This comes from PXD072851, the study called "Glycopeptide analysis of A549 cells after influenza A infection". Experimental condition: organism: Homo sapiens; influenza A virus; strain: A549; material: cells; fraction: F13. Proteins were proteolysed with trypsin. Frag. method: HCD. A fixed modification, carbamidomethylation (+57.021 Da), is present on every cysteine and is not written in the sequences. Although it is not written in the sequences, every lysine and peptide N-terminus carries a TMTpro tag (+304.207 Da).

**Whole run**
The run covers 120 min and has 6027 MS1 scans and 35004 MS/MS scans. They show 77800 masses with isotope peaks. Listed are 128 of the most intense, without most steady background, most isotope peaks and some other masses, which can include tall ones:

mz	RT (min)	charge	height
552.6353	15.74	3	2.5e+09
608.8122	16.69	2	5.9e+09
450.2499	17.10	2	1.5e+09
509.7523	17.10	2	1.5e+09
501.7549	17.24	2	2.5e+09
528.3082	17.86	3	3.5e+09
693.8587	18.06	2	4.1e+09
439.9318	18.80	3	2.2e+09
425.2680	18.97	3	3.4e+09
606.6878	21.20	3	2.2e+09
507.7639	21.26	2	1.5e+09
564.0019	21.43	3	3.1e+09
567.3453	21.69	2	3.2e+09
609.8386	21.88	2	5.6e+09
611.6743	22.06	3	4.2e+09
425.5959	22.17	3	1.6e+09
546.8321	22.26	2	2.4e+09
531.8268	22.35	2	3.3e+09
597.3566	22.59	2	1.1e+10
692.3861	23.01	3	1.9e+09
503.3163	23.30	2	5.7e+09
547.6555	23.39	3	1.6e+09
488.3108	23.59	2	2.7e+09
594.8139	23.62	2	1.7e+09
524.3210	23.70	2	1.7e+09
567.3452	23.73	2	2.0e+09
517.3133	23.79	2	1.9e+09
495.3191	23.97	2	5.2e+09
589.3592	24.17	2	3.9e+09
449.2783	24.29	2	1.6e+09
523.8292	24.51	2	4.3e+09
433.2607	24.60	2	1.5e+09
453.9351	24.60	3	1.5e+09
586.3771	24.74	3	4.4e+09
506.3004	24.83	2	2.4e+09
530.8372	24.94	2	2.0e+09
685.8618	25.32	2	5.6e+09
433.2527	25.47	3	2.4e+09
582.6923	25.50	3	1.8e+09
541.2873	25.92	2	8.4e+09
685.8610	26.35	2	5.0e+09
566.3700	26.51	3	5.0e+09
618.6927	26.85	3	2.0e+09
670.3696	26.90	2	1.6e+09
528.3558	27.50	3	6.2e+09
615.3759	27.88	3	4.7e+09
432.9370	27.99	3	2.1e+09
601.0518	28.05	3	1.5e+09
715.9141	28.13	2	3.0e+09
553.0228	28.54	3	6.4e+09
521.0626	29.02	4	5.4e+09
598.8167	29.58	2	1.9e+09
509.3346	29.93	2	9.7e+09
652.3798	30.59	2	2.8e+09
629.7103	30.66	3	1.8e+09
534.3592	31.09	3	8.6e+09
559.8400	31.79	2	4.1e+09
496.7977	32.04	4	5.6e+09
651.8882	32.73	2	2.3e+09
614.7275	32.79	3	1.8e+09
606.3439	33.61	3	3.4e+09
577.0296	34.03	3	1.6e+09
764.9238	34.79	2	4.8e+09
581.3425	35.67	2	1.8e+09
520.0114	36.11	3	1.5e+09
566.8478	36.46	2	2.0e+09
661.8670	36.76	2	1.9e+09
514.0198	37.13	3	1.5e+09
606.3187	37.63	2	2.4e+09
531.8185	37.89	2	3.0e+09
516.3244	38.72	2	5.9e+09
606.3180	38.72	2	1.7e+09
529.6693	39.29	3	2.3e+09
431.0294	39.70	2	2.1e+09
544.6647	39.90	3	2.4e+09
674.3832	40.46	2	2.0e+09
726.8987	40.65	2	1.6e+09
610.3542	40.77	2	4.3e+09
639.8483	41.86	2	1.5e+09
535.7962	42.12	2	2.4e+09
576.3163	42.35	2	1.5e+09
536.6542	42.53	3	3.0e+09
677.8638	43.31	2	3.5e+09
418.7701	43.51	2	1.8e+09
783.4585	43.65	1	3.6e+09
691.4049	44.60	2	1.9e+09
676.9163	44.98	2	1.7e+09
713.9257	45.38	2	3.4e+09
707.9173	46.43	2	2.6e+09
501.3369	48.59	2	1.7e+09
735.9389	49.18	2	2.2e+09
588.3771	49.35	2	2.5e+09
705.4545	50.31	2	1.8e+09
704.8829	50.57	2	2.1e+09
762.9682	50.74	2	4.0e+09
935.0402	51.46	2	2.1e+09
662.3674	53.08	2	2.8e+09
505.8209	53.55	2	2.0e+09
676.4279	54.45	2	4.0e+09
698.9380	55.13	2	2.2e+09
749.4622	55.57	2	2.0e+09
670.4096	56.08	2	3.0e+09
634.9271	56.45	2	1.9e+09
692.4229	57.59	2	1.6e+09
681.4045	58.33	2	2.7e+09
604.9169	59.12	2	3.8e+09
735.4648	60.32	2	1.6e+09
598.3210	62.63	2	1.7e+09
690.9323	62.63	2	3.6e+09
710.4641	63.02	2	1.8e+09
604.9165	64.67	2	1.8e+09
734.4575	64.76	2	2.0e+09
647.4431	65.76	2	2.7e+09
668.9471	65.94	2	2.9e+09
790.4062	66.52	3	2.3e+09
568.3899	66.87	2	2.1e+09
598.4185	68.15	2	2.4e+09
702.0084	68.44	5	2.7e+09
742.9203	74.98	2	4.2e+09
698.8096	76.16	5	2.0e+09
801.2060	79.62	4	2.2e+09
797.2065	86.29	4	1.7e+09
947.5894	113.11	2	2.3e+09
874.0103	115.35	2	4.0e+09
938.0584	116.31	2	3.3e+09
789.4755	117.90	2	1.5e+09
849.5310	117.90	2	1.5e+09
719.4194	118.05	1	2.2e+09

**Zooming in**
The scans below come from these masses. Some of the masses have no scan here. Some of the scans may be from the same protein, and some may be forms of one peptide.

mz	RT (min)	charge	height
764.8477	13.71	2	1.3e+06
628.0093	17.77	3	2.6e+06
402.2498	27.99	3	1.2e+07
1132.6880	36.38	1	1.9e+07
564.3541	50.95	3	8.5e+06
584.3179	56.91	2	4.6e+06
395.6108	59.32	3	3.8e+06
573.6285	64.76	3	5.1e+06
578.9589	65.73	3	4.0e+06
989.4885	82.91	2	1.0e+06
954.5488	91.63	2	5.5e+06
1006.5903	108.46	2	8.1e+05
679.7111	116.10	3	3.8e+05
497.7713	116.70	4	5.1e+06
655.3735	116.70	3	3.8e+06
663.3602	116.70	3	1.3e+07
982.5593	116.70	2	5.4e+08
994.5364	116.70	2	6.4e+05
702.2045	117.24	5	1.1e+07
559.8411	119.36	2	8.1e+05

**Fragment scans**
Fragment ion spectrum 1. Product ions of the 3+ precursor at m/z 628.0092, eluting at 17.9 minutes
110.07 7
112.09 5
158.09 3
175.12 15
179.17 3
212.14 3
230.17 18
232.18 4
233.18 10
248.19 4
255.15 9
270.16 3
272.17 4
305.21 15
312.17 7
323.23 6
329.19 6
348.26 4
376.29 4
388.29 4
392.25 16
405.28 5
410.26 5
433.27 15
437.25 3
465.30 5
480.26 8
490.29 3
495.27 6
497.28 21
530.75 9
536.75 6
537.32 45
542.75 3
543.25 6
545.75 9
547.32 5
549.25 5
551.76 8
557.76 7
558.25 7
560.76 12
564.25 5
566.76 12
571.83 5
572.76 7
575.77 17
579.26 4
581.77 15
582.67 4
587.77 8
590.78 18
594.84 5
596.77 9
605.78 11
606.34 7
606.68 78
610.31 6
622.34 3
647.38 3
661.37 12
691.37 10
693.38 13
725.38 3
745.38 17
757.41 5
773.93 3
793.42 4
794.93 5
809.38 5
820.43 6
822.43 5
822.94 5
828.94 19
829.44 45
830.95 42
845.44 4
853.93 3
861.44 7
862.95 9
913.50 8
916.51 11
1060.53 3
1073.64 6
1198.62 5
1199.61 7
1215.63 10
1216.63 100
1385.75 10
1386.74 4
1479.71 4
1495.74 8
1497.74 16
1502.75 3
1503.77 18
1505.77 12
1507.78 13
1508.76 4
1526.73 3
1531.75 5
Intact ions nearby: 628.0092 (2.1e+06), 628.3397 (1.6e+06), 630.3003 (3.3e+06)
Best candidate: QGGM(ox)DGSKPAGPR
Assignment confidence: very strong
From: Isoform 2 of Ankyrin repeat and SOCS box protein 9 (ASB9, Q96DX5-2) (or a close relative)
Assigned peaks: y_1 at 175.12, y_2 at 272.17, y_3 at 329.19, y_5 at 497.28, y_6(2+) at 465.30, y_8 at 1073.64, y_8(2+) at 537.32, y_9(2+) at 594.84, y_12(2+) at 725.38, b_1 at 433.27, b_2 at 490.29, b_3 at 547.32, b_5 at 809.38, b_8(2+) at 693.38, y_1-NH3 at 158.09, y_2-NH3 at 255.15, y_3-NH3 at 312.17, y_5-NH3 at 480.26, y_12-CH4SO at 1385.75, b_5-CH4SO at 745.38, b_12-H2O(2+) at 845.44, a_1 at 405.28, parent-CH4SO(3+) at 606.68, imm R-NH3 at 112.09, cleaved tag at 305.21

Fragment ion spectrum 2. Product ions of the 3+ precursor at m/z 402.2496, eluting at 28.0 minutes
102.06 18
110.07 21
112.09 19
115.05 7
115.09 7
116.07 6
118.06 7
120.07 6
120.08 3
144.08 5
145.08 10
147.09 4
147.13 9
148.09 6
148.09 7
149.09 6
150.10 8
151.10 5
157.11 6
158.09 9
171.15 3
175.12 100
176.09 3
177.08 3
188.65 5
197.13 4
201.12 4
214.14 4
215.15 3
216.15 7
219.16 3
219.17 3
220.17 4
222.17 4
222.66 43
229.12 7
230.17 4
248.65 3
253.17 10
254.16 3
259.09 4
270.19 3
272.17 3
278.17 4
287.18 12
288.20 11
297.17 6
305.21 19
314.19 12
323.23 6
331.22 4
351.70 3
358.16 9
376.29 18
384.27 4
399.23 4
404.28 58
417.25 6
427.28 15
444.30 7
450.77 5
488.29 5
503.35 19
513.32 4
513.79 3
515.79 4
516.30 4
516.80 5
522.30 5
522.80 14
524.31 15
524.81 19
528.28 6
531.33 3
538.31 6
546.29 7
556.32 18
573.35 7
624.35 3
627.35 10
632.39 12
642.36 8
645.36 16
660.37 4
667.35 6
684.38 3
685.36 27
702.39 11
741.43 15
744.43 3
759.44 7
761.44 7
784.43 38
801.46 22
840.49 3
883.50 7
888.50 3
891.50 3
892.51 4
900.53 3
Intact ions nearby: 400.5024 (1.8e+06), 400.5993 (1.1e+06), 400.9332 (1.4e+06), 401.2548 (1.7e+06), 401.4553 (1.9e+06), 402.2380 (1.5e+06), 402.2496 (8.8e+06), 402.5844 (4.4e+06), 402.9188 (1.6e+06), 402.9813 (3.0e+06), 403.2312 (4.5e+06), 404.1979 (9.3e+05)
Best candidate: VVEEIRR
Assignment confidence: very strong
From: Peroxisomal multifunctional enzyme type 2 (HSD17B4, P51659)
Assigned peaks: y_1 at 175.12, y_2 at 331.22, y_3 at 444.30, y_3(2+) at 222.66, y_4 at 573.35, y_4(2+) at 287.18, y_5 at 702.39, y_5(2+) at 351.70, y_6 at 801.46, b_1 at 404.28, b_2 at 503.35, b_3 at 632.39, b_4 at 761.44, y_1-H2O at 157.11, y_1-NH3 at 158.09, y_2-NH3 at 314.19, y_3-NH3 at 427.28, y_3-NH3(2+) at 214.14, y_4-NH3 at 556.32, y_4-H2O(2+) at 278.17, y_5-H2O at 684.38, y_5-NH3 at 685.36, y_6-NH3 at 784.43, a_1 at 376.29, internal-VE-CO at 201.12, internal-VE at 229.12, internal-EE at 259.09, internal-IR at 270.19, internal-VEE at 358.16, internal-EIR at 399.23, internal-EEIR at 528.28, imm E at 102.06, imm R-NH3 at 112.09, cleaved tag at 305.21

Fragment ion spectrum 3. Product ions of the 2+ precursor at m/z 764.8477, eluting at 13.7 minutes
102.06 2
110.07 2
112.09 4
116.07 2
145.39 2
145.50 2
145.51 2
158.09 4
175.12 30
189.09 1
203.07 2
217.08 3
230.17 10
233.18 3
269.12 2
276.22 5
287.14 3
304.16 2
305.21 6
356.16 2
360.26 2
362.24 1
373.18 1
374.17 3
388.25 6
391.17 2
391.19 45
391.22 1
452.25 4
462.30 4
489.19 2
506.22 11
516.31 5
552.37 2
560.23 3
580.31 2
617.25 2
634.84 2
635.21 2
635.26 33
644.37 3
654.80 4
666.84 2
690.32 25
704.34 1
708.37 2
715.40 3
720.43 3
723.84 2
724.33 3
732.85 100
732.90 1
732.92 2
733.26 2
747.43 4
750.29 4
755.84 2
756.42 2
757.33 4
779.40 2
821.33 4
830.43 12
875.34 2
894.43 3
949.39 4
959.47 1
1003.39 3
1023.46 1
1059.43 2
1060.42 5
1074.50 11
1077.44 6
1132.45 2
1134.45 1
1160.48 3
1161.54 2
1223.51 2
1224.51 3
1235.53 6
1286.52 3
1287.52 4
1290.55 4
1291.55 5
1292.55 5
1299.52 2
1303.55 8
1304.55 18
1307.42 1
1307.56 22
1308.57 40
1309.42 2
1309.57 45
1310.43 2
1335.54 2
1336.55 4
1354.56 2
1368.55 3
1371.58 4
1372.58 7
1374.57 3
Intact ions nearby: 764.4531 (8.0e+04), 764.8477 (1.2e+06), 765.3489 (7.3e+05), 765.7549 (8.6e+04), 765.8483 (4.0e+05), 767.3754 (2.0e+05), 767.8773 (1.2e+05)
Best candidate: M(ox)QQADEDSER
Assignment confidence: very strong
From: Interferon-induced protein with tetratricopeptide repeats 2 (IFIT2, P09913)
Assigned peaks: y_1 at 175.12, y_2 at 304.16, y_3 at 391.19, y_4 at 506.22, y_5 at 635.26, y_6 at 750.29, y_7 at 821.33, y_8 at 949.39, y_9 at 1077.44, b_1 at 452.25, b_2 at 580.31, b_3 at 708.37, b_4 at 779.40, b_5 at 894.43, b_6 at 1023.46, y_1-NH3 at 158.09, y_2-NH3 at 287.14, y_3-H2O at 373.18, y_3-NH3 at 374.17, y_4-NH3 at 489.19, y_5-H2O at 617.25, y_6-NH3 at 733.26, y_9-H2O at 1059.43, y_9-NH3 at 1060.42, b_2-CH4SO at 516.31, b_3-CH4SO at 644.37, b_4-CH4SO at 715.40, b_5-CH4SO at 830.43, b_6-CH4SO at 959.47, b_7-CH4SO at 1074.50, b_8-CH4SO at 1161.54, b_9-H2O at 1336.55, parent-CH4SO(2+) at 732.85, parent-H2O(2+) at 755.84, imm E at 102.06, imm R-NH3 at 112.09, cleaved tag at 305.21

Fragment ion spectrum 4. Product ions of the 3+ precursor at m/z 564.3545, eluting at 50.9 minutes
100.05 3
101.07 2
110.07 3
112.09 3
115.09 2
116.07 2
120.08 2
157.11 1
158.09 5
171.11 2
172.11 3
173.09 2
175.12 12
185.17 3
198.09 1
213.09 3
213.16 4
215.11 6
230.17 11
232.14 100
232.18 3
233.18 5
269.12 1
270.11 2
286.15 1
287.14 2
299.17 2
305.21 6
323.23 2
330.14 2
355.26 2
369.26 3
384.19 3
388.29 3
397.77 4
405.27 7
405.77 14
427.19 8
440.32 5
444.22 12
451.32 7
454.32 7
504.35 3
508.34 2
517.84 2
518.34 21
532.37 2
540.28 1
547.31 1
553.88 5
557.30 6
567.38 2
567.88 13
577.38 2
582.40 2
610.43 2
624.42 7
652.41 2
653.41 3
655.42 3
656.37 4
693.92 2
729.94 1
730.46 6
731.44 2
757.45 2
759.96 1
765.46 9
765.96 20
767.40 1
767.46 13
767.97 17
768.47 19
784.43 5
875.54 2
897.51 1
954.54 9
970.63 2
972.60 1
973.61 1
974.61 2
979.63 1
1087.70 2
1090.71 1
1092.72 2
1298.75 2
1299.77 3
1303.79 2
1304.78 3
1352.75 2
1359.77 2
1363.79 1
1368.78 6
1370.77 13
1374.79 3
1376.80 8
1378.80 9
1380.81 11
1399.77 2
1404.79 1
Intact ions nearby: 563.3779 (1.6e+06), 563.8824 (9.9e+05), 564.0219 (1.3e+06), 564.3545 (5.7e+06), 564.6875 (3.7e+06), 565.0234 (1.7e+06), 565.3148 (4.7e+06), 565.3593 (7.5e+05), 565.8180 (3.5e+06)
Best candidate: KGIQVLPDGR
Assignment confidence: very strong
From: CCR4-NOT transcription complex subunit 2 (CNOT2, Q9NZN8)
Assigned peaks: y_1 at 175.12, y_2 at 232.14, y_4 at 444.22, y_5 at 557.30, y_6 at 656.37, y_7 at 784.43, y_8 at 897.51, y_9 at 954.54, b_1(2+) at 369.26, b_2(2+) at 397.77, b_3(2+) at 454.32, b_4(2+) at 518.34, b_5(2+) at 567.88, b_6(2+) at 624.42, b_8(2+) at 730.46, y_1-H2O at 157.11, y_1-NH3 at 158.09, y_2-NH3 at 215.11, y_3-NH3 at 330.14, y_4-NH3 at 427.19, y_5-NH3 at 540.28, y_7-NH3 at 767.40, internal-GI at 171.11, internal-VL-CO at 185.17, internal-PD at 213.09, internal-VL at 213.16, internal-PDG at 270.11, internal-GIQ at 299.17, imm Q at 101.07, imm R-NH3 at 112.09, cleaved tag at 305.21

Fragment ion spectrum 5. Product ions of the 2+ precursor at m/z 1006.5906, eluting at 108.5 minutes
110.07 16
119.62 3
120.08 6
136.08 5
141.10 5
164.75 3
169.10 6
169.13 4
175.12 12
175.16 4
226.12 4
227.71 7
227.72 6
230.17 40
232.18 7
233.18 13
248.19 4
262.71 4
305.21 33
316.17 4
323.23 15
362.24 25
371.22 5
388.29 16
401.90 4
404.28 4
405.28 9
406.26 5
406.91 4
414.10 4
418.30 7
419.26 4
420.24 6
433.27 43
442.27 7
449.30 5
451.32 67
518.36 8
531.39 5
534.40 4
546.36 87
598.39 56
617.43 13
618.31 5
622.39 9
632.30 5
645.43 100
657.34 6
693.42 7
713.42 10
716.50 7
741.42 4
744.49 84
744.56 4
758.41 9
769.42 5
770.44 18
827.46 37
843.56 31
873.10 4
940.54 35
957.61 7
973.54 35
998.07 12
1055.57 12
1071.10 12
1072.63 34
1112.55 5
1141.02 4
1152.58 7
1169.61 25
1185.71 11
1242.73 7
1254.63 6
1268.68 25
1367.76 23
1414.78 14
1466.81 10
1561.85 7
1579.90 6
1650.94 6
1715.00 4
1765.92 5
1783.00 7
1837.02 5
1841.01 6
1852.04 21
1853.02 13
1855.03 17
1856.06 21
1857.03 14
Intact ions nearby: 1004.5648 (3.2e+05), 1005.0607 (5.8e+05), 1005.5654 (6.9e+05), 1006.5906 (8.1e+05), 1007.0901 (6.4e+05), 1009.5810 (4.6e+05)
Best candidate: GALVVVNDLGGDFK
Assignment confidence: very strong
From: Peroxisomal multifunctional enzyme type 2 (HSD17B4, P51659)
Assigned peaks: y_1 at 451.32, y_2 at 598.39, y_3 at 713.42, y_4 at 770.44, y_5 at 827.46, y_6 at 940.54, y_7 at 1055.57, y_8 at 1169.61, y_9 at 1268.68, y_10 at 1367.76, y_11 at 1466.81, y_12 at 1579.90, y_13 at 1650.94, b_1 at 362.24, b_2 at 433.27, b_3 at 546.36, b_4 at 645.43, b_5 at 744.49, b_6 at 843.56, b_7 at 957.61, b_8 at 1072.63, b_9 at 1185.71, b_10 at 1242.73, b_12 at 1414.78, b_13 at 1561.85, y_8-NH3 at 1152.58, a_2 at 405.28, a_3 at 518.36, a_4 at 617.43, a_5 at 716.50, parent-NH3(2+) at 998.07, imm F at 120.08, cleaved tag at 305.21

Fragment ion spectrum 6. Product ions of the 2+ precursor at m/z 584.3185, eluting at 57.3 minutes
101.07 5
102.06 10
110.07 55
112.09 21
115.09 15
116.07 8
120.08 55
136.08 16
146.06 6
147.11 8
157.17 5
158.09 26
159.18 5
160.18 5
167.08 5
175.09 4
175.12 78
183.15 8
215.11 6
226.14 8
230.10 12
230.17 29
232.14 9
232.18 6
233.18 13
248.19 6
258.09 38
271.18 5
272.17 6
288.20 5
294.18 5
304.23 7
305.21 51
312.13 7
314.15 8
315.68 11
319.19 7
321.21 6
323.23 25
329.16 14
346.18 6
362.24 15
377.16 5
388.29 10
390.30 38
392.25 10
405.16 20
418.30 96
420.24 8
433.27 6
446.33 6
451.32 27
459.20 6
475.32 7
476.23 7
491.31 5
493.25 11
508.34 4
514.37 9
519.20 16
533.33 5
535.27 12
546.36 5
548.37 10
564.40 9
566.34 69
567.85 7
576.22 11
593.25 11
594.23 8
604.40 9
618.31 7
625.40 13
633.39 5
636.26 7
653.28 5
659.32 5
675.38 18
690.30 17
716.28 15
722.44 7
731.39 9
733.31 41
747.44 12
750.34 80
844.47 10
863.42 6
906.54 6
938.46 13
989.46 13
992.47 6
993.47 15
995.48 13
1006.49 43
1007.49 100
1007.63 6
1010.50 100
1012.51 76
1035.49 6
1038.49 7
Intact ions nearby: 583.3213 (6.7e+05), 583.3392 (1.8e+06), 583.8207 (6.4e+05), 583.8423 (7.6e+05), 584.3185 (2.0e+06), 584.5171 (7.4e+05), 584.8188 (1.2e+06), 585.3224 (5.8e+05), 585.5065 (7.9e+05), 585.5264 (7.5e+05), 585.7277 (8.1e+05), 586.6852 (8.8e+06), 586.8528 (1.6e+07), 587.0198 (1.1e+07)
Best candidate: LPCFNGR
Assignment confidence: very strong
From: Segment polarity protein dishevelled homolog DVL-3 (DVL3, Q92997) (or a close relative)
Assigned peaks: y_1 at 175.12, y_2 at 232.14, y_3 at 346.18, y_4 at 493.25, y_5 at 653.28, y_6 at 750.34, b_1 at 418.30, b_3 at 675.38, y_1-NH3 at 158.09, y_2-NH3 at 215.11, y_3-NH3 at 329.16, y_4-NH3 at 476.23, y_5-NH3 at 636.26, y_6-NH3 at 733.31, a_1 at 390.30, internal-PCF at 405.16, internal-PCFN at 519.20, internal-PCFNG at 576.22, imm R-NH3 at 112.09, imm F at 120.08, cleaved tag at 305.21

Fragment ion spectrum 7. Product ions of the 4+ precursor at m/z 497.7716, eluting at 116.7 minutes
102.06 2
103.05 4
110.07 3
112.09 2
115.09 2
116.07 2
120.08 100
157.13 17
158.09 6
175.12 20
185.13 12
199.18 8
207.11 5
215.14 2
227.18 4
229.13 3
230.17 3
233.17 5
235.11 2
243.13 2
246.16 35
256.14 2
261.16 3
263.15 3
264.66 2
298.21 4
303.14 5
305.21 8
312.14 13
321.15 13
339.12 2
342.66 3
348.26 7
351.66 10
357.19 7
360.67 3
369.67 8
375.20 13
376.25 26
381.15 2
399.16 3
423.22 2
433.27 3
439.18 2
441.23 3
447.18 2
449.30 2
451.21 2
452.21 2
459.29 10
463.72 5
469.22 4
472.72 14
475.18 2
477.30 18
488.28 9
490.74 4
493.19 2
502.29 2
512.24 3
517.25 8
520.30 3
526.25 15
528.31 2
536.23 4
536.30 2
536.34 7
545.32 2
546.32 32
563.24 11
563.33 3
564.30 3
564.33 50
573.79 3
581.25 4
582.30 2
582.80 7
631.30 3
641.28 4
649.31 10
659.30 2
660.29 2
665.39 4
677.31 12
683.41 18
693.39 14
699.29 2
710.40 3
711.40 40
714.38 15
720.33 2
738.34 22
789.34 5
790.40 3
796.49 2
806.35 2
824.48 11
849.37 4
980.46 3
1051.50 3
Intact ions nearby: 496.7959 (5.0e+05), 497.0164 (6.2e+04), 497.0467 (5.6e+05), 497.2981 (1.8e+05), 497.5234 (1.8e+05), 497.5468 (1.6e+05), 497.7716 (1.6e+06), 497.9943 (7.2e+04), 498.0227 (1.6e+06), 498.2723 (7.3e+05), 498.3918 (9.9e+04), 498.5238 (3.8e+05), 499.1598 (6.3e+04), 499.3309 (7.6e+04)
Best candidate: ATSFLLALEPELEAR with an aluminium ion in place of three protons (+23.958 Da); the site is not settled
Assignment confidence: strong
From: Dolichyl-diphosphooligosaccharide--protein glycosyltransferase subunit 1 (RPN1, P04843)
Assigned peaks: y_1 at 175.12, y_2 at 246.16, y_3 at 375.20, y_4 at 488.28, y_5 at 641.28, y_5(2+) at 321.15, y_6 at 738.34, y_6(2+) at 369.67, y_8 at 980.46, y_8(2+) at 490.74, y_9 at 1051.50, y_9(2+) at 526.25, y_10(2+) at 582.80, b_1 at 376.25, b_2 at 477.30, b_3 at 564.33, b_4 at 711.40, b_5 at 824.48, y_1-NH3 at 158.09, y_2-NH3 at 229.13, y_3-H2O at 357.19, y_5-H2O(2+) at 312.14, y_6-H2O at 720.33, y_6-H2O(2+) at 360.67, y_7-H2O at 849.37, y_9-H2O(2+) at 517.25, y_10-H2O(2+) at 573.79, b_2-H2O at 459.29, b_3-H2O at 546.32, b_4-H2O at 693.39, a_1 at 348.26, a_2 at 449.30, a_3 at 536.34, a_4 at 683.41, a_5 at 796.49, internal-LA-CO at 157.13, internal-LA at 185.13, internal-LL-CO at 199.18, internal-SF-CO at 207.11, internal-LE-CO at 215.14, internal-LL at 227.18, internal-FL-CO at 233.17, internal-SF at 235.11, internal-LE at 243.13, internal-FL at 261.16, internal-LLA at 298.21, internal-LEPE(al) at 493.19, imm E at 102.06, imm R-NH3 at 112.09, imm F at 120.08, cleaved tag at 305.21

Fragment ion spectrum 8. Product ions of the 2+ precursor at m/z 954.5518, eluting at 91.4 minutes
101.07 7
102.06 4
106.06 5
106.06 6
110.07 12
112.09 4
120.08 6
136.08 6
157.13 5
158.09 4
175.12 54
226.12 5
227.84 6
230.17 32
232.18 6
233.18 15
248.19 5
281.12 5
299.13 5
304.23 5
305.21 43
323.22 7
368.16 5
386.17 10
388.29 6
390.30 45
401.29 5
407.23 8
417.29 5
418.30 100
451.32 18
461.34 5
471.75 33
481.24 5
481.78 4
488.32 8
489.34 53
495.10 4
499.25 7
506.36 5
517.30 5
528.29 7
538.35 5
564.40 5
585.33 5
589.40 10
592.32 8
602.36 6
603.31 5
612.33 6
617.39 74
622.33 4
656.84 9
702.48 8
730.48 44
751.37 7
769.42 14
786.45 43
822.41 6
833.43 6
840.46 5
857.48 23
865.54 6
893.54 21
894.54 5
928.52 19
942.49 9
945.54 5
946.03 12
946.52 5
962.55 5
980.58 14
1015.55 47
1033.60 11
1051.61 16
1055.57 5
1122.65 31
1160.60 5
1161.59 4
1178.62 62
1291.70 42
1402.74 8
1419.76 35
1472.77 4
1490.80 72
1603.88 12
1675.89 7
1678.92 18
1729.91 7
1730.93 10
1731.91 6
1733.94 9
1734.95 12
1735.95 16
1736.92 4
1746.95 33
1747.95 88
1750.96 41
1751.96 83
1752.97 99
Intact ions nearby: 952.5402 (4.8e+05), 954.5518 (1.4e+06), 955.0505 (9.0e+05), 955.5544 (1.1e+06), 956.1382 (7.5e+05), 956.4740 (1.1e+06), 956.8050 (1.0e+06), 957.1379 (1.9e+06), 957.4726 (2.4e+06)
Best candidate: LAQLYSAAPSNSLIR
Assignment confidence: very strong
From: Transient receptor potential cation channel subfamily M member 4 (TRPM4, Q8TD43)
Assigned peaks: y_1 at 175.12, y_3 at 401.29, y_4 at 488.32, y_5 at 602.36, y_7 at 786.45, y_8 at 857.48, y_9 at 928.52, y_10 at 1015.55, y_11 at 1178.62, y_12 at 1291.70, y_13 at 1419.76, y_14 at 1490.80, b_1 at 418.30, b_2 at 489.34, b_3 at 617.39, b_4 at 730.48, b_5 at 893.54, b_6 at 980.58, b_7 at 1051.61, b_8 at 1122.65, y_1-NH3 at 158.09, y_5-NH3 at 585.33, y_7-NH3 at 769.42, y_8-NH3 at 840.46, y_11-H2O at 1160.60, y_11-NH3 at 1161.59, b_7-H2O at 1033.60, b_13-NH3 at 1603.88, a_1 at 390.30, a_2 at 461.34, a_3 at 589.40, a_4 at 702.48, parent-H2O(2+) at 945.54, parent-NH3(2+) at 946.03, internal-PSN-H2O at 281.12, internal-PSN at 299.13, internal-PSNS at 386.17, internal-PSNSL at 499.25, internal-PSNSLI at 612.33, imm Q at 101.07, imm R-NH3 at 112.09, imm Y at 136.08, cleaved tag at 305.21

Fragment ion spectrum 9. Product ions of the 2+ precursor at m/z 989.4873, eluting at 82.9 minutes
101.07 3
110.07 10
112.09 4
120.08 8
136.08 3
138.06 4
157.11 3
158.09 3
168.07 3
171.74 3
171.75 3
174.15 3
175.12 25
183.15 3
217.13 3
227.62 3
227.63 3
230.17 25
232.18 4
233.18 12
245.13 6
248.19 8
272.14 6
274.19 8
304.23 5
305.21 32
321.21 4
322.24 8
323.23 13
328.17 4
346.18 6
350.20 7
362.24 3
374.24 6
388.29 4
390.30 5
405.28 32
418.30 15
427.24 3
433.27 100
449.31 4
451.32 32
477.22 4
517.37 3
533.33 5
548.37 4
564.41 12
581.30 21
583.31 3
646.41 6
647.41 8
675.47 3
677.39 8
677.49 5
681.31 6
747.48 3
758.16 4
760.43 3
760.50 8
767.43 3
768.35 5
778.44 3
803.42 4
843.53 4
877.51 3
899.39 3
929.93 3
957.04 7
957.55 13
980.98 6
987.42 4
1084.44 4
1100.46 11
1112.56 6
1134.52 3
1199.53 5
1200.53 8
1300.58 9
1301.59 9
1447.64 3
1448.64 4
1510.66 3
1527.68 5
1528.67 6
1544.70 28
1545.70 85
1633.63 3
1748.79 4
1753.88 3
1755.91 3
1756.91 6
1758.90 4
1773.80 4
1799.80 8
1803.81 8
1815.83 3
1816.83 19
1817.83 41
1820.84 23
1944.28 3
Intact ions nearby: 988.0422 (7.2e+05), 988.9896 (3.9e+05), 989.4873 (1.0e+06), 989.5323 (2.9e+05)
Best candidate: QPFTVNSMSGFGMNR with an M+1 precursor
Assignment confidence: very strong
From: CCR4-NOT transcription complex subunit 2 (CNOT2, Q9NZN8)
Assigned peaks: y_1 at 175.12, y_4 at 477.22, y_6 at 681.31, y_7 at 768.35, y_8 at 899.39, y_10 at 1100.46, y_11 at 1199.53, y_12 at 1300.58, y_13 at 1447.64, y_14 at 1544.70, b_1 at 433.27, b_3 at 677.39, b_4 at 778.44, b_5 at 877.51, y_1-H2O at 157.11, y_1-NH3 at 158.09, y_2-NH3 at 272.14, y_14-NH3 at 1527.68, b_4-H2O at 760.43, a_1 at 405.28, internal-PFT-H2O at 328.17, internal-PFT at 346.18, imm Q at 101.07, imm R-NH3 at 112.09, imm F at 120.08, cleaved tag at 305.21, y_11 13C at 1200.53, y_12 13C at 1301.59, y_13 13C at 1448.64, y_14-NH3 13C at 1528.67, y_14 13C at 1545.70

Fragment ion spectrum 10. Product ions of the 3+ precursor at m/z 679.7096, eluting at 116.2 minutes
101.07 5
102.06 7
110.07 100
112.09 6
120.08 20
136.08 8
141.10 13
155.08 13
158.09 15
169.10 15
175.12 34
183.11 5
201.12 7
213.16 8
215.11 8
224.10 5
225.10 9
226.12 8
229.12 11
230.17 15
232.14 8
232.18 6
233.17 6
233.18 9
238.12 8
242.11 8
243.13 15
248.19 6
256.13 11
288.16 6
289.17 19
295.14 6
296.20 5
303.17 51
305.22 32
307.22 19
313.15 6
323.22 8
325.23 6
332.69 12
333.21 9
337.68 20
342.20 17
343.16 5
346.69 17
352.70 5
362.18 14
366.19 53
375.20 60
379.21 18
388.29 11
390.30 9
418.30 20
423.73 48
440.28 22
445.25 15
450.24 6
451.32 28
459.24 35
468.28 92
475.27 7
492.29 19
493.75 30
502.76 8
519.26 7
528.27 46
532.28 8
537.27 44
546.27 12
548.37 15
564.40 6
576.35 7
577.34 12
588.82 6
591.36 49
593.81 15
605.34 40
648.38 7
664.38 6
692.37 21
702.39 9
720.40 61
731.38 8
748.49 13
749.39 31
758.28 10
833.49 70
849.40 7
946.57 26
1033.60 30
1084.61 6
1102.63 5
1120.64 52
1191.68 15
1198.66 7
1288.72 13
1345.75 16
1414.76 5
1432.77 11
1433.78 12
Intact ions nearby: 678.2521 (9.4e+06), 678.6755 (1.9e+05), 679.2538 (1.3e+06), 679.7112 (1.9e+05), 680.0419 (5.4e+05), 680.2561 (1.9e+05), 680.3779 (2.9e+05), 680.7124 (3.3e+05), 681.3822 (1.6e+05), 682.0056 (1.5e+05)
Best candidate: YHSGPASSLIEVLFGR
Assignment confidence: very strong
From: DNA-binding protein SMUBP-2 (IGHMBP2, P38935)
Assigned peaks: y_1 at 175.12, y_2 at 232.14, y_3 at 379.21, y_4 at 492.29, y_5 at 591.36, y_6 at 720.40, y_7 at 833.49, y_8 at 946.57, y_9 at 1033.60, y_10 at 1120.64, y_11 at 1191.68, y_12 at 1288.72, y_13 at 1345.75, y_14 at 1432.77, b_1 at 468.28, b_2 at 605.34, b_2(2+) at 303.17, b_3 at 692.37, b_3(2+) at 346.69, b_4 at 749.39, b_4(2+) at 375.20, b_5(2+) at 423.73, b_6(2+) at 459.24, b_7(2+) at 502.76, b_8(2+) at 546.27, y_1-NH3 at 158.09, y_2-NH3 at 215.11, y_3-NH3 at 362.18, y_4-NH3 at 475.27, y_6-H2O at 702.39, y_10-H2O at 1102.63, y_14-H2O at 1414.76, b_3-H2O(2+) at 337.68, b_4-H2O at 731.38, b_4-H2O(2+) at 366.19, b_6-H2O(2+) at 450.24, b_7-H2O(2+) at 493.75, b_8-H2O(2+) at 537.27, b_9-H2O(2+) at 593.81, a_1 at 440.28, a_2 at 577.34, a_3 at 664.38, internal-PA-CO at 141.10, internal-GP at 155.08, internal-PA at 169.10, internal-SL-H2O at 183.11, internal-SL at 201.12, internal-VL at 213.16, internal-SGP-H2O at 224.10, internal-HS at 225.10, internal-GPA at 226.12, internal-EV at 229.12, internal-PAS-H2O at 238.12, internal-SGP at 242.11, internal-IE at 243.13, internal-PAS at 256.13, internal-SSL at 288.16, internal-SGPA at 313.15, internal-IEV at 342.20, internal-PASS at 343.16, imm E at 102.06, imm H at 110.07, imm R-NH3 at 112.09, imm F at 120.08, imm Y at 136.08, cleaved tag at 305.22, y_14 13C at 1433.78

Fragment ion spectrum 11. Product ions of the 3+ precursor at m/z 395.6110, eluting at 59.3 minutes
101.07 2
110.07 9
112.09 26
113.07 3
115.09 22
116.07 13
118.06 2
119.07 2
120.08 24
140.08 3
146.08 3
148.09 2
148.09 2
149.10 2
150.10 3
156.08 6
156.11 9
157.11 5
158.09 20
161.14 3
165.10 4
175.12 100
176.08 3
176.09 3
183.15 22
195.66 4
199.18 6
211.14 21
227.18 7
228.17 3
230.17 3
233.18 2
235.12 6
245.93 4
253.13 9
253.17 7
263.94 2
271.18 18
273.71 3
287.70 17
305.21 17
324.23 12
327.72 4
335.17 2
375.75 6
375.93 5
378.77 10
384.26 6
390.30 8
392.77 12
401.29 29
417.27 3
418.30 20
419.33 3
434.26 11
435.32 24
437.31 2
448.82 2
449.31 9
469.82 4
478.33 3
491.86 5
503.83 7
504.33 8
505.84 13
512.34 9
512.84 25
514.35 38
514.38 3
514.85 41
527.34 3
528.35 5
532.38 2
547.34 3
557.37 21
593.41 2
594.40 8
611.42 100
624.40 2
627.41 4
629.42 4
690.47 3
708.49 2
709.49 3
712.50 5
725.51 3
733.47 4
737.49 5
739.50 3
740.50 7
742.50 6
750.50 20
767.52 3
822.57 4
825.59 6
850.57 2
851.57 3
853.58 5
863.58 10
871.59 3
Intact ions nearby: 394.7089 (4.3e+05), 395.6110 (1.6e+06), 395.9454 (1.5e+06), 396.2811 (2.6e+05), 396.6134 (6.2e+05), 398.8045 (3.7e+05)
Best candidate: LRPIILR
Assignment confidence: very strong
From: Protein phosphatase 1 regulatory subunit 3D (PPP1R3D, O95685)
Assigned peaks: y_1 at 175.12, y_3 at 401.29, y_5 at 611.42, y_6(2+) at 384.26, b_1 at 418.30, b_2(2+) at 287.70, b_4(2+) at 392.77, b_5(2+) at 449.31, y_1-H2O at 157.11, y_1-NH3 at 158.09, y_2-NH3 at 271.18, y_5-NH3 at 594.40, y_6-NH3 at 750.50, y_6-NH3(2+) at 375.75, b_2-NH3 at 557.37, b_3-NH3(2+) at 327.72, a_1 at 390.30, internal-PI-CO at 183.15, internal-II-CO at 199.18, internal-PI at 211.14, internal-II at 227.18, internal-PII at 324.23, internal-PIIL at 437.31, imm R-NH3 at 112.09, cleaved tag at 305.21

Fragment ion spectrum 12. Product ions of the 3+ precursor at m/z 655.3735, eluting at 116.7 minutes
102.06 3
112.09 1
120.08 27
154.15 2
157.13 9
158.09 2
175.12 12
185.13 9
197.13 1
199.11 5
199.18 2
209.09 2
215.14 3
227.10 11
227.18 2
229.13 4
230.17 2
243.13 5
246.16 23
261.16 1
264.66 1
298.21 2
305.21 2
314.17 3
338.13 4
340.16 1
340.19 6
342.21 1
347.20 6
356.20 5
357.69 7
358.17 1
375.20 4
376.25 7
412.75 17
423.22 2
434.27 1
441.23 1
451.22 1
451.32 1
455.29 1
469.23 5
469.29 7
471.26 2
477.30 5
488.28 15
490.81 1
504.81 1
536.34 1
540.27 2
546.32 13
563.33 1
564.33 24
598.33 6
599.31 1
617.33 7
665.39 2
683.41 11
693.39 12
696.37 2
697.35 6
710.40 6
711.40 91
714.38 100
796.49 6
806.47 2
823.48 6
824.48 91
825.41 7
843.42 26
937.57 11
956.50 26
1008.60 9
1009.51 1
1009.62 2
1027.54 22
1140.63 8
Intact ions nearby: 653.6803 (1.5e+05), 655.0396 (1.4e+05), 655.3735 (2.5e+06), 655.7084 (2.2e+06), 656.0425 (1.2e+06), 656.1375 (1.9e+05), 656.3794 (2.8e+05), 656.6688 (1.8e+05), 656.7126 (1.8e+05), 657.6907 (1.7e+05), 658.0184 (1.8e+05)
Against scan 7, this peptide measures about 23.96 Da lighter. Recurring here: scan 7's b_2, b_3, b_4, b_5, y_1, y_2, y_3 and y_4. Shifted by that mass, divided by the ion's charge: scan 7's y_5 to 617.33, y_6 to 714.38, y_6(2+) to 357.69, y_8 to 956.50, y_9 to 1027.54.
Best candidate: ATSFLLALEPELEAR
Assignment confidence: very strong
From: Dolichyl-diphosphooligosaccharide--protein glycosyltransferase subunit 1 (RPN1, P04843)
Assigned peaks: y_1 at 175.12, y_2 at 246.16, y_3 at 375.20, y_4 at 488.28, y_5 at 617.33, y_6 at 714.38, y_6(2+) at 357.69, y_7 at 843.42, y_8 at 956.50, y_9 at 1027.54, y_10 at 1140.63, b_1 at 376.25, b_2 at 477.30, b_3 at 564.33, b_4 at 711.40, b_5 at 824.48, b_6 at 937.57, b_7 at 1008.60, y_1-NH3 at 158.09, y_2-NH3 at 229.13, y_3-NH3 at 358.17, y_4-NH3 at 471.26, y_5-H2O at 599.31, y_6-H2O at 696.37, y_6-NH3 at 697.35, y_7-H2O at 825.41, b_3-H2O at 546.32, b_4-H2O at 693.39, b_5-H2O at 806.47, a_3 at 536.34, a_4 at 683.41, a_5 at 796.49, internal-LA-CO at 157.13, internal-LA at 185.13, internal-EP-CO at 199.11, internal-LL-CO at 199.18, internal-EP-H2O at 209.09, internal-LE-CO at 215.14, internal-EP at 227.10, internal-LL at 227.18, internal-LE at 243.13, internal-FL at 261.16, internal-LLA at 298.21, internal-ALE at 314.17, internal-LEP at 340.19, internal-LEPE at 469.23, internal-PELEA at 540.27, imm E at 102.06, imm R-NH3 at 112.09, imm F at 120.08, cleaved tag at 305.21

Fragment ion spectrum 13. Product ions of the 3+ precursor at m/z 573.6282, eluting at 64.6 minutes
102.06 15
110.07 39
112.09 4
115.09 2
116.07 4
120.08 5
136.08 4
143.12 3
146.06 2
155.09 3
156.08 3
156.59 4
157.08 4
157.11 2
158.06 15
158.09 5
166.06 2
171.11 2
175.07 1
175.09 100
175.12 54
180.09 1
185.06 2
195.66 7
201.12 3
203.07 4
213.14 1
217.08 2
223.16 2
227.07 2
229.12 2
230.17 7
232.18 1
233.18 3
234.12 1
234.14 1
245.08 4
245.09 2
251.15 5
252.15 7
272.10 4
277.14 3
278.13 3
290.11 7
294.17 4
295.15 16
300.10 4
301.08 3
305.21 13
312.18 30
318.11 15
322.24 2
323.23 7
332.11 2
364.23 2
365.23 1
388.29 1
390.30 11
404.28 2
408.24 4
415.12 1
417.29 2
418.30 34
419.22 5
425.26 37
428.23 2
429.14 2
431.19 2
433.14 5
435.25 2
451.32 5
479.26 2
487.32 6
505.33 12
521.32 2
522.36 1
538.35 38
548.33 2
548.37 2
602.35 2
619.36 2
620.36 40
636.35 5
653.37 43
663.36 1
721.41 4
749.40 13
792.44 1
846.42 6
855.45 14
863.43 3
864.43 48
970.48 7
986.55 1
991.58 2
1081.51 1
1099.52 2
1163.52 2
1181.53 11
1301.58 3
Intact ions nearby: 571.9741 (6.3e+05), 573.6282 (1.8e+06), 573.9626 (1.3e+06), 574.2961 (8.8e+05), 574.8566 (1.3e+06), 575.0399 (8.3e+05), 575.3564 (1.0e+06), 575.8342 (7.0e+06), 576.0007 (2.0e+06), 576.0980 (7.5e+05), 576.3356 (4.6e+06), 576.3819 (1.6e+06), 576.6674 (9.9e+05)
Best candidate: ISDEDW(ox)DIIHR
Assignment confidence: strong
From: Peroxisomal multifunctional enzyme type 2 (HSD17B4, P51659)
Assigned peaks: y_1 at 175.12, y_2 at 312.18, y_2(2+) at 156.59, y_3 at 425.26, y_3(2+) at 213.14, y_4 at 538.35, y_5 at 653.37, y_6 at 855.45, y_6(2+) at 428.23, y_7 at 970.48, y_8 at 1099.52, y_10 at 1301.58, b_1 at 418.30, b_2 at 505.33, b_3 at 620.36, b_4 at 749.40, b_5 at 864.43, b_7 at 1181.53, y_1-H2O at 157.11, y_1-NH3 at 158.09, y_2-H2O at 294.17, y_2-NH3 at 295.15, y_3-NH3 at 408.24, y_4-NH3 at 521.32, y_5-NH3 at 636.35, y_6-H2O(2+) at 419.22, y_8-H2O at 1081.51, b_2-H2O at 487.32, b_3-H2O at 602.35, b_5-H2O at 846.42, b_7-H2O at 1163.52, a_1 at 390.30, a_4 at 721.41, internal-SD-CO at 175.07, internal-SD-H2O at 185.06, internal-DI-CO at 201.12, internal-SD at 203.07, internal-DE-CO at 217.08, internal-IH-CO at 223.16, internal-DE-H2O at 227.07, internal-DI at 229.12, internal-DE at 245.08, internal-IH at 251.15, internal-DW(ox)-CO at 290.11, internal-DW(ox) at 318.11, internal-SDE at 332.11, internal-IIH at 364.23, internal-W(ox)DI at 431.19, internal-DW(ox)D at 433.14, internal-DIIH at 479.26, imm E at 102.06, imm H at 110.07, imm R-NH3 at 112.09, cleaved tag at 305.21

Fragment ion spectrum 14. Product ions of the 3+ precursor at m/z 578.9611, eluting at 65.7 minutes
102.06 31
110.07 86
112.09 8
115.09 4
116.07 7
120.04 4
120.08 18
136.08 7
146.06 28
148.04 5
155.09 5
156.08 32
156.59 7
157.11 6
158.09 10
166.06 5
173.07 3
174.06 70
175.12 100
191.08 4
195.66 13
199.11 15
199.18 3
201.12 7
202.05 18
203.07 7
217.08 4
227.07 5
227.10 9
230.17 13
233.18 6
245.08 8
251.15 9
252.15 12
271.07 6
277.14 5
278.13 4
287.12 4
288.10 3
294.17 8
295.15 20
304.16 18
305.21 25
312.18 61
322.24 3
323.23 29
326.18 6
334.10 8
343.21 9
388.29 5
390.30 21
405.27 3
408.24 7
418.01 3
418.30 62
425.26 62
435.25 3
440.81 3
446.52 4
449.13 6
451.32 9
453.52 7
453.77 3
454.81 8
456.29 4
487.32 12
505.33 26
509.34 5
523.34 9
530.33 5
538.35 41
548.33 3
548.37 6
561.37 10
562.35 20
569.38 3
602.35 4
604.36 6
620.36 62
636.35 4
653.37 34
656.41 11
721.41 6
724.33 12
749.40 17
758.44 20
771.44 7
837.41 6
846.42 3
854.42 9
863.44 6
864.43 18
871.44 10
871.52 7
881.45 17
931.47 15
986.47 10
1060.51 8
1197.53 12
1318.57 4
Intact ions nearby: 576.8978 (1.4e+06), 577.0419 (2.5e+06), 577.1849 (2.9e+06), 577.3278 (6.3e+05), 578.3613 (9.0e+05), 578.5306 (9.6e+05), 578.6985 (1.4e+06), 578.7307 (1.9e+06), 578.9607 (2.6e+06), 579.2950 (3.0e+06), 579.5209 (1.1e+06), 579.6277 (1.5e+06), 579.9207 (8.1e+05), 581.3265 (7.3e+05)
Against scan 13, the neutral mass is about 16.00 Da heavier. The peaks in common include that scan's b_4, b_5, y_1, y_2, y_2(2+), y_3, y_4 and y_5. Moved by the same mass: scan 13's b_7 to 1197.53, y_6 to 871.44, y_7 to 986.47.
Best candidate: ISDEDW(diox)DIIHR
Assignment confidence: strong
From: Peroxisomal multifunctional enzyme type 2 (HSD17B4, P51659)
Assigned peaks: y_1 at 175.12, y_2 at 312.18, y_2(2+) at 156.59, y_3 at 425.26, y_4 at 538.35, y_5 at 653.37, y_6 at 871.44, y_7 at 986.47, b_1 at 418.30, b_2 at 505.33, b_3 at 620.36, b_4 at 749.40, b_5 at 864.43, b_7 at 1197.53, y_1-H2O at 157.11, y_1-NH3 at 158.09, y_2-H2O at 294.17, y_2-NH3 at 295.15, y_3-NH3 at 408.24, y_5-NH3 at 636.35, y_6-NH3 at 854.42, b_2-H2O at 487.32, b_3-H2O at 602.35, b_5-H2O at 846.42, a_1 at 390.30, a_4 at 721.41, internal-SD at 203.07, internal-DE-CO at 217.08, internal-DE-H2O at 227.07, internal-DE at 245.08, internal-IH at 251.15, internal-DW(diox) at 334.10, internal-DW(diox)D at 449.13, imm E at 102.06, imm H at 110.07, imm R-NH3 at 112.09, cleaved tag at 305.21

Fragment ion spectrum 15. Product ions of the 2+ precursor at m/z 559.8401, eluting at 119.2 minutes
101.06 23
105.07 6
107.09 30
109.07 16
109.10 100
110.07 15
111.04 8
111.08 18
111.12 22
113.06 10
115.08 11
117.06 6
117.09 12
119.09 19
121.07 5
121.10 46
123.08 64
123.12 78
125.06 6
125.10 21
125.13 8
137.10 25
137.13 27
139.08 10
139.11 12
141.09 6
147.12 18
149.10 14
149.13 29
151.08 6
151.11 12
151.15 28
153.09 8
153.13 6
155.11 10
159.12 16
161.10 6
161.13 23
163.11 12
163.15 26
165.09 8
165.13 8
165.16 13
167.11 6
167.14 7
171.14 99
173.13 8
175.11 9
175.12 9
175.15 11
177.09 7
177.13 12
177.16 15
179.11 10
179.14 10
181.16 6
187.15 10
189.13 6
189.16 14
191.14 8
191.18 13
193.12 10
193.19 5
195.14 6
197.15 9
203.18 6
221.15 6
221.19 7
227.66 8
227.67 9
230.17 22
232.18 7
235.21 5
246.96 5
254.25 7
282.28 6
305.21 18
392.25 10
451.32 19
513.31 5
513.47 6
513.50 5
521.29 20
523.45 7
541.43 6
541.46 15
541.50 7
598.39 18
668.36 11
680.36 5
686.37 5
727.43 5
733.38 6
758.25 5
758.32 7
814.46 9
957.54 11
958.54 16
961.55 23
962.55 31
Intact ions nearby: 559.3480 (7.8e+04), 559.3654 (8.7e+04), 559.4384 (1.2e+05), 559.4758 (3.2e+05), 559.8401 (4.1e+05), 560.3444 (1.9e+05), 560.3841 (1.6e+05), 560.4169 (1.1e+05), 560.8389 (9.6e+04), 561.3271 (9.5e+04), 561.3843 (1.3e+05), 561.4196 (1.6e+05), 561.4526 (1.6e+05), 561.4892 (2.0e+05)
Best candidate: unidentified

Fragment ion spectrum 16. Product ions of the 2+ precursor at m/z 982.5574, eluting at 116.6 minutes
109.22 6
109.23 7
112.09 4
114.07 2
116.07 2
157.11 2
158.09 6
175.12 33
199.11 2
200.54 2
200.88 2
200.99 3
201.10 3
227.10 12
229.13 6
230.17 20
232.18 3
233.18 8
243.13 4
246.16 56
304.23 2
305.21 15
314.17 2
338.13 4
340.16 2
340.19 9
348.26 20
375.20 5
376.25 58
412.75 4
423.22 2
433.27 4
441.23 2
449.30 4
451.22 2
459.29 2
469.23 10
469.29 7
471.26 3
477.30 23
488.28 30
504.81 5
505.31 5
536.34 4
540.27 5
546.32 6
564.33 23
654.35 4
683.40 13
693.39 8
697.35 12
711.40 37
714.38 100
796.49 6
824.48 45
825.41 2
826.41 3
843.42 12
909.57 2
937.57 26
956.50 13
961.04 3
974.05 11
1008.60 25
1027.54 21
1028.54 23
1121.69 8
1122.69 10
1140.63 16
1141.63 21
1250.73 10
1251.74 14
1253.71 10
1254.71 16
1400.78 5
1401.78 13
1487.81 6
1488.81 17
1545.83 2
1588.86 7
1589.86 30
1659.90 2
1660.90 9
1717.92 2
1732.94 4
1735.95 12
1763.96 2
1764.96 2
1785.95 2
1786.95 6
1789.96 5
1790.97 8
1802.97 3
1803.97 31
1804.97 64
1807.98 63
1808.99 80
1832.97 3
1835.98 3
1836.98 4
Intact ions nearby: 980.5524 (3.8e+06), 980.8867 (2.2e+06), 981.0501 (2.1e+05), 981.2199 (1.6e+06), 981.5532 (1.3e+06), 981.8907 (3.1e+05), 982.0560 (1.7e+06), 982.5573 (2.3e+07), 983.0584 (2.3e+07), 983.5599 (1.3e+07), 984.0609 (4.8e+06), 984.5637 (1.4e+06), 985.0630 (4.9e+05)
The same neutral mass as scan 12, at another charge and at about the same time. The peaks in common include scan 12's y_2, y_3, y_4, y_6, y_7, y_8, y_9 and y_10.
Best candidate: ATSFLLALEPELEAR
Assignment confidence: very strong
From: Dolichyl-diphosphooligosaccharide--protein glycosyltransferase subunit 1 (RPN1, P04843)
Assigned peaks: y_1 at 175.12, y_2 at 246.16, y_3 at 375.20, y_4 at 488.28, y_6 at 714.38, y_7 at 843.42, y_8 at 956.50, y_9 at 1027.54, y_10 at 1140.63, y_11 at 1253.71, y_12 at 1400.78, y_13 at 1487.81, y_14 at 1588.86, b_1 at 376.25, b_2 at 477.30, b_3 at 564.33, b_4 at 711.40, b_5 at 824.48, b_6 at 937.57, b_7 at 1008.60, b_8 at 1121.69, b_9 at 1250.73, y_1-H2O at 157.11, y_1-NH3 at 158.09, y_2-NH3 at 229.13, y_4-NH3 at 471.26, y_6-NH3 at 697.35, y_7-H2O at 825.41, b_2-H2O at 459.29, b_3-H2O at 546.32, b_4-H2O at 693.39, a_1 at 348.26, a_2 at 449.30, a_3 at 536.34, a_4 at 683.40, a_5 at 796.49, a_6 at 909.57, internal-EP-CO at 199.11, internal-EP at 227.10, internal-LE at 243.13, internal-ALE at 314.17, internal-LEP at 340.19, internal-LEPE at 469.23, internal-PELEA at 540.27, imm R-NH3 at 112.09, cleaved tag at 305.21, y_9 13C at 1028.54, b_8 13C at 1122.69, y_10 13C at 1141.63, b_9 13C at 1251.74

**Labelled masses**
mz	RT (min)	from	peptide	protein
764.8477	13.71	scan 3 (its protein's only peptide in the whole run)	M(ox)QQADEDSER	IFIT2 (rests on one peptide)
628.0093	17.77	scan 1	QGGM(ox)DGSKPAGPR	ASB9 (or a close relative)
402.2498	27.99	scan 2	VVEEIRR	HSD17B4
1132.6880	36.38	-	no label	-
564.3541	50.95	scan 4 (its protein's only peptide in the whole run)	KGIQVLPDGR	CNOT2 (rests on one peptide)
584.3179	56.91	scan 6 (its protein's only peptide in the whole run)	LPCFNGR	DVL3 (or a close relative) (rests on one peptide)
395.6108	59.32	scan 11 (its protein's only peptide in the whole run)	LRPIILR	PPP1R3D (rests on one peptide)
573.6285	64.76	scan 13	ISDEDW(ox)DIIHR	HSD17B4
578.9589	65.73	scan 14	ISDEDW(diox)DIIHR	HSD17B4
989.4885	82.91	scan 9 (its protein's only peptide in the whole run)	QPFTVNSMSGFGMNR with an M+1 precursor	CNOT2 (rests on one peptide)
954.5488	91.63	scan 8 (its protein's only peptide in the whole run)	LAQLYSAAPSNSLIR	TRPM4 (rests on one peptide)
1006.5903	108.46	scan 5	GALVVVNDLGGDFK	HSD17B4
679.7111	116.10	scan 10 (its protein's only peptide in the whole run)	YHSGPASSLIEVLFGR	IGHMBP2 (rests on one peptide)
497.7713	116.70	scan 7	ATSFLLALEPELEAR plus an aluminium ion in place of three protons (+23.958 Da), site not determined	RPN1
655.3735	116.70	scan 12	ATSFLLALEPELEAR	RPN1
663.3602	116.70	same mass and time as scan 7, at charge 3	ATSFLLALEPELEAR, carrying an aluminium ion in place of three protons (+23.958 Da) at an undetermined site	RPN1
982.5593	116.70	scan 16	ATSFLLALEPELEAR	RPN1
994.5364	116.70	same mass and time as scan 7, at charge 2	ATSFLLALEPELEAR with an aluminium ion in place of three protons (+23.958 Da) (unlocalised)	RPN1
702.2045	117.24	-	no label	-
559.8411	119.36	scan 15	no label	-

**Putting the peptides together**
- Scans 2, 5, 13 and 14: 3 peptides of Peroxisomal multifunctional enzyme type 2 (HSD17B4, P51659). These scans cover residues 33-46, 58-64 and 111-121 of its 736 residues.
- Scans 4 and 9: 2 peptides of CCR4-NOT transcription complex subunit 2 (CNOT2, Q9NZN8). These scans cover residues 184-198 and 333-342 of its 540 residues.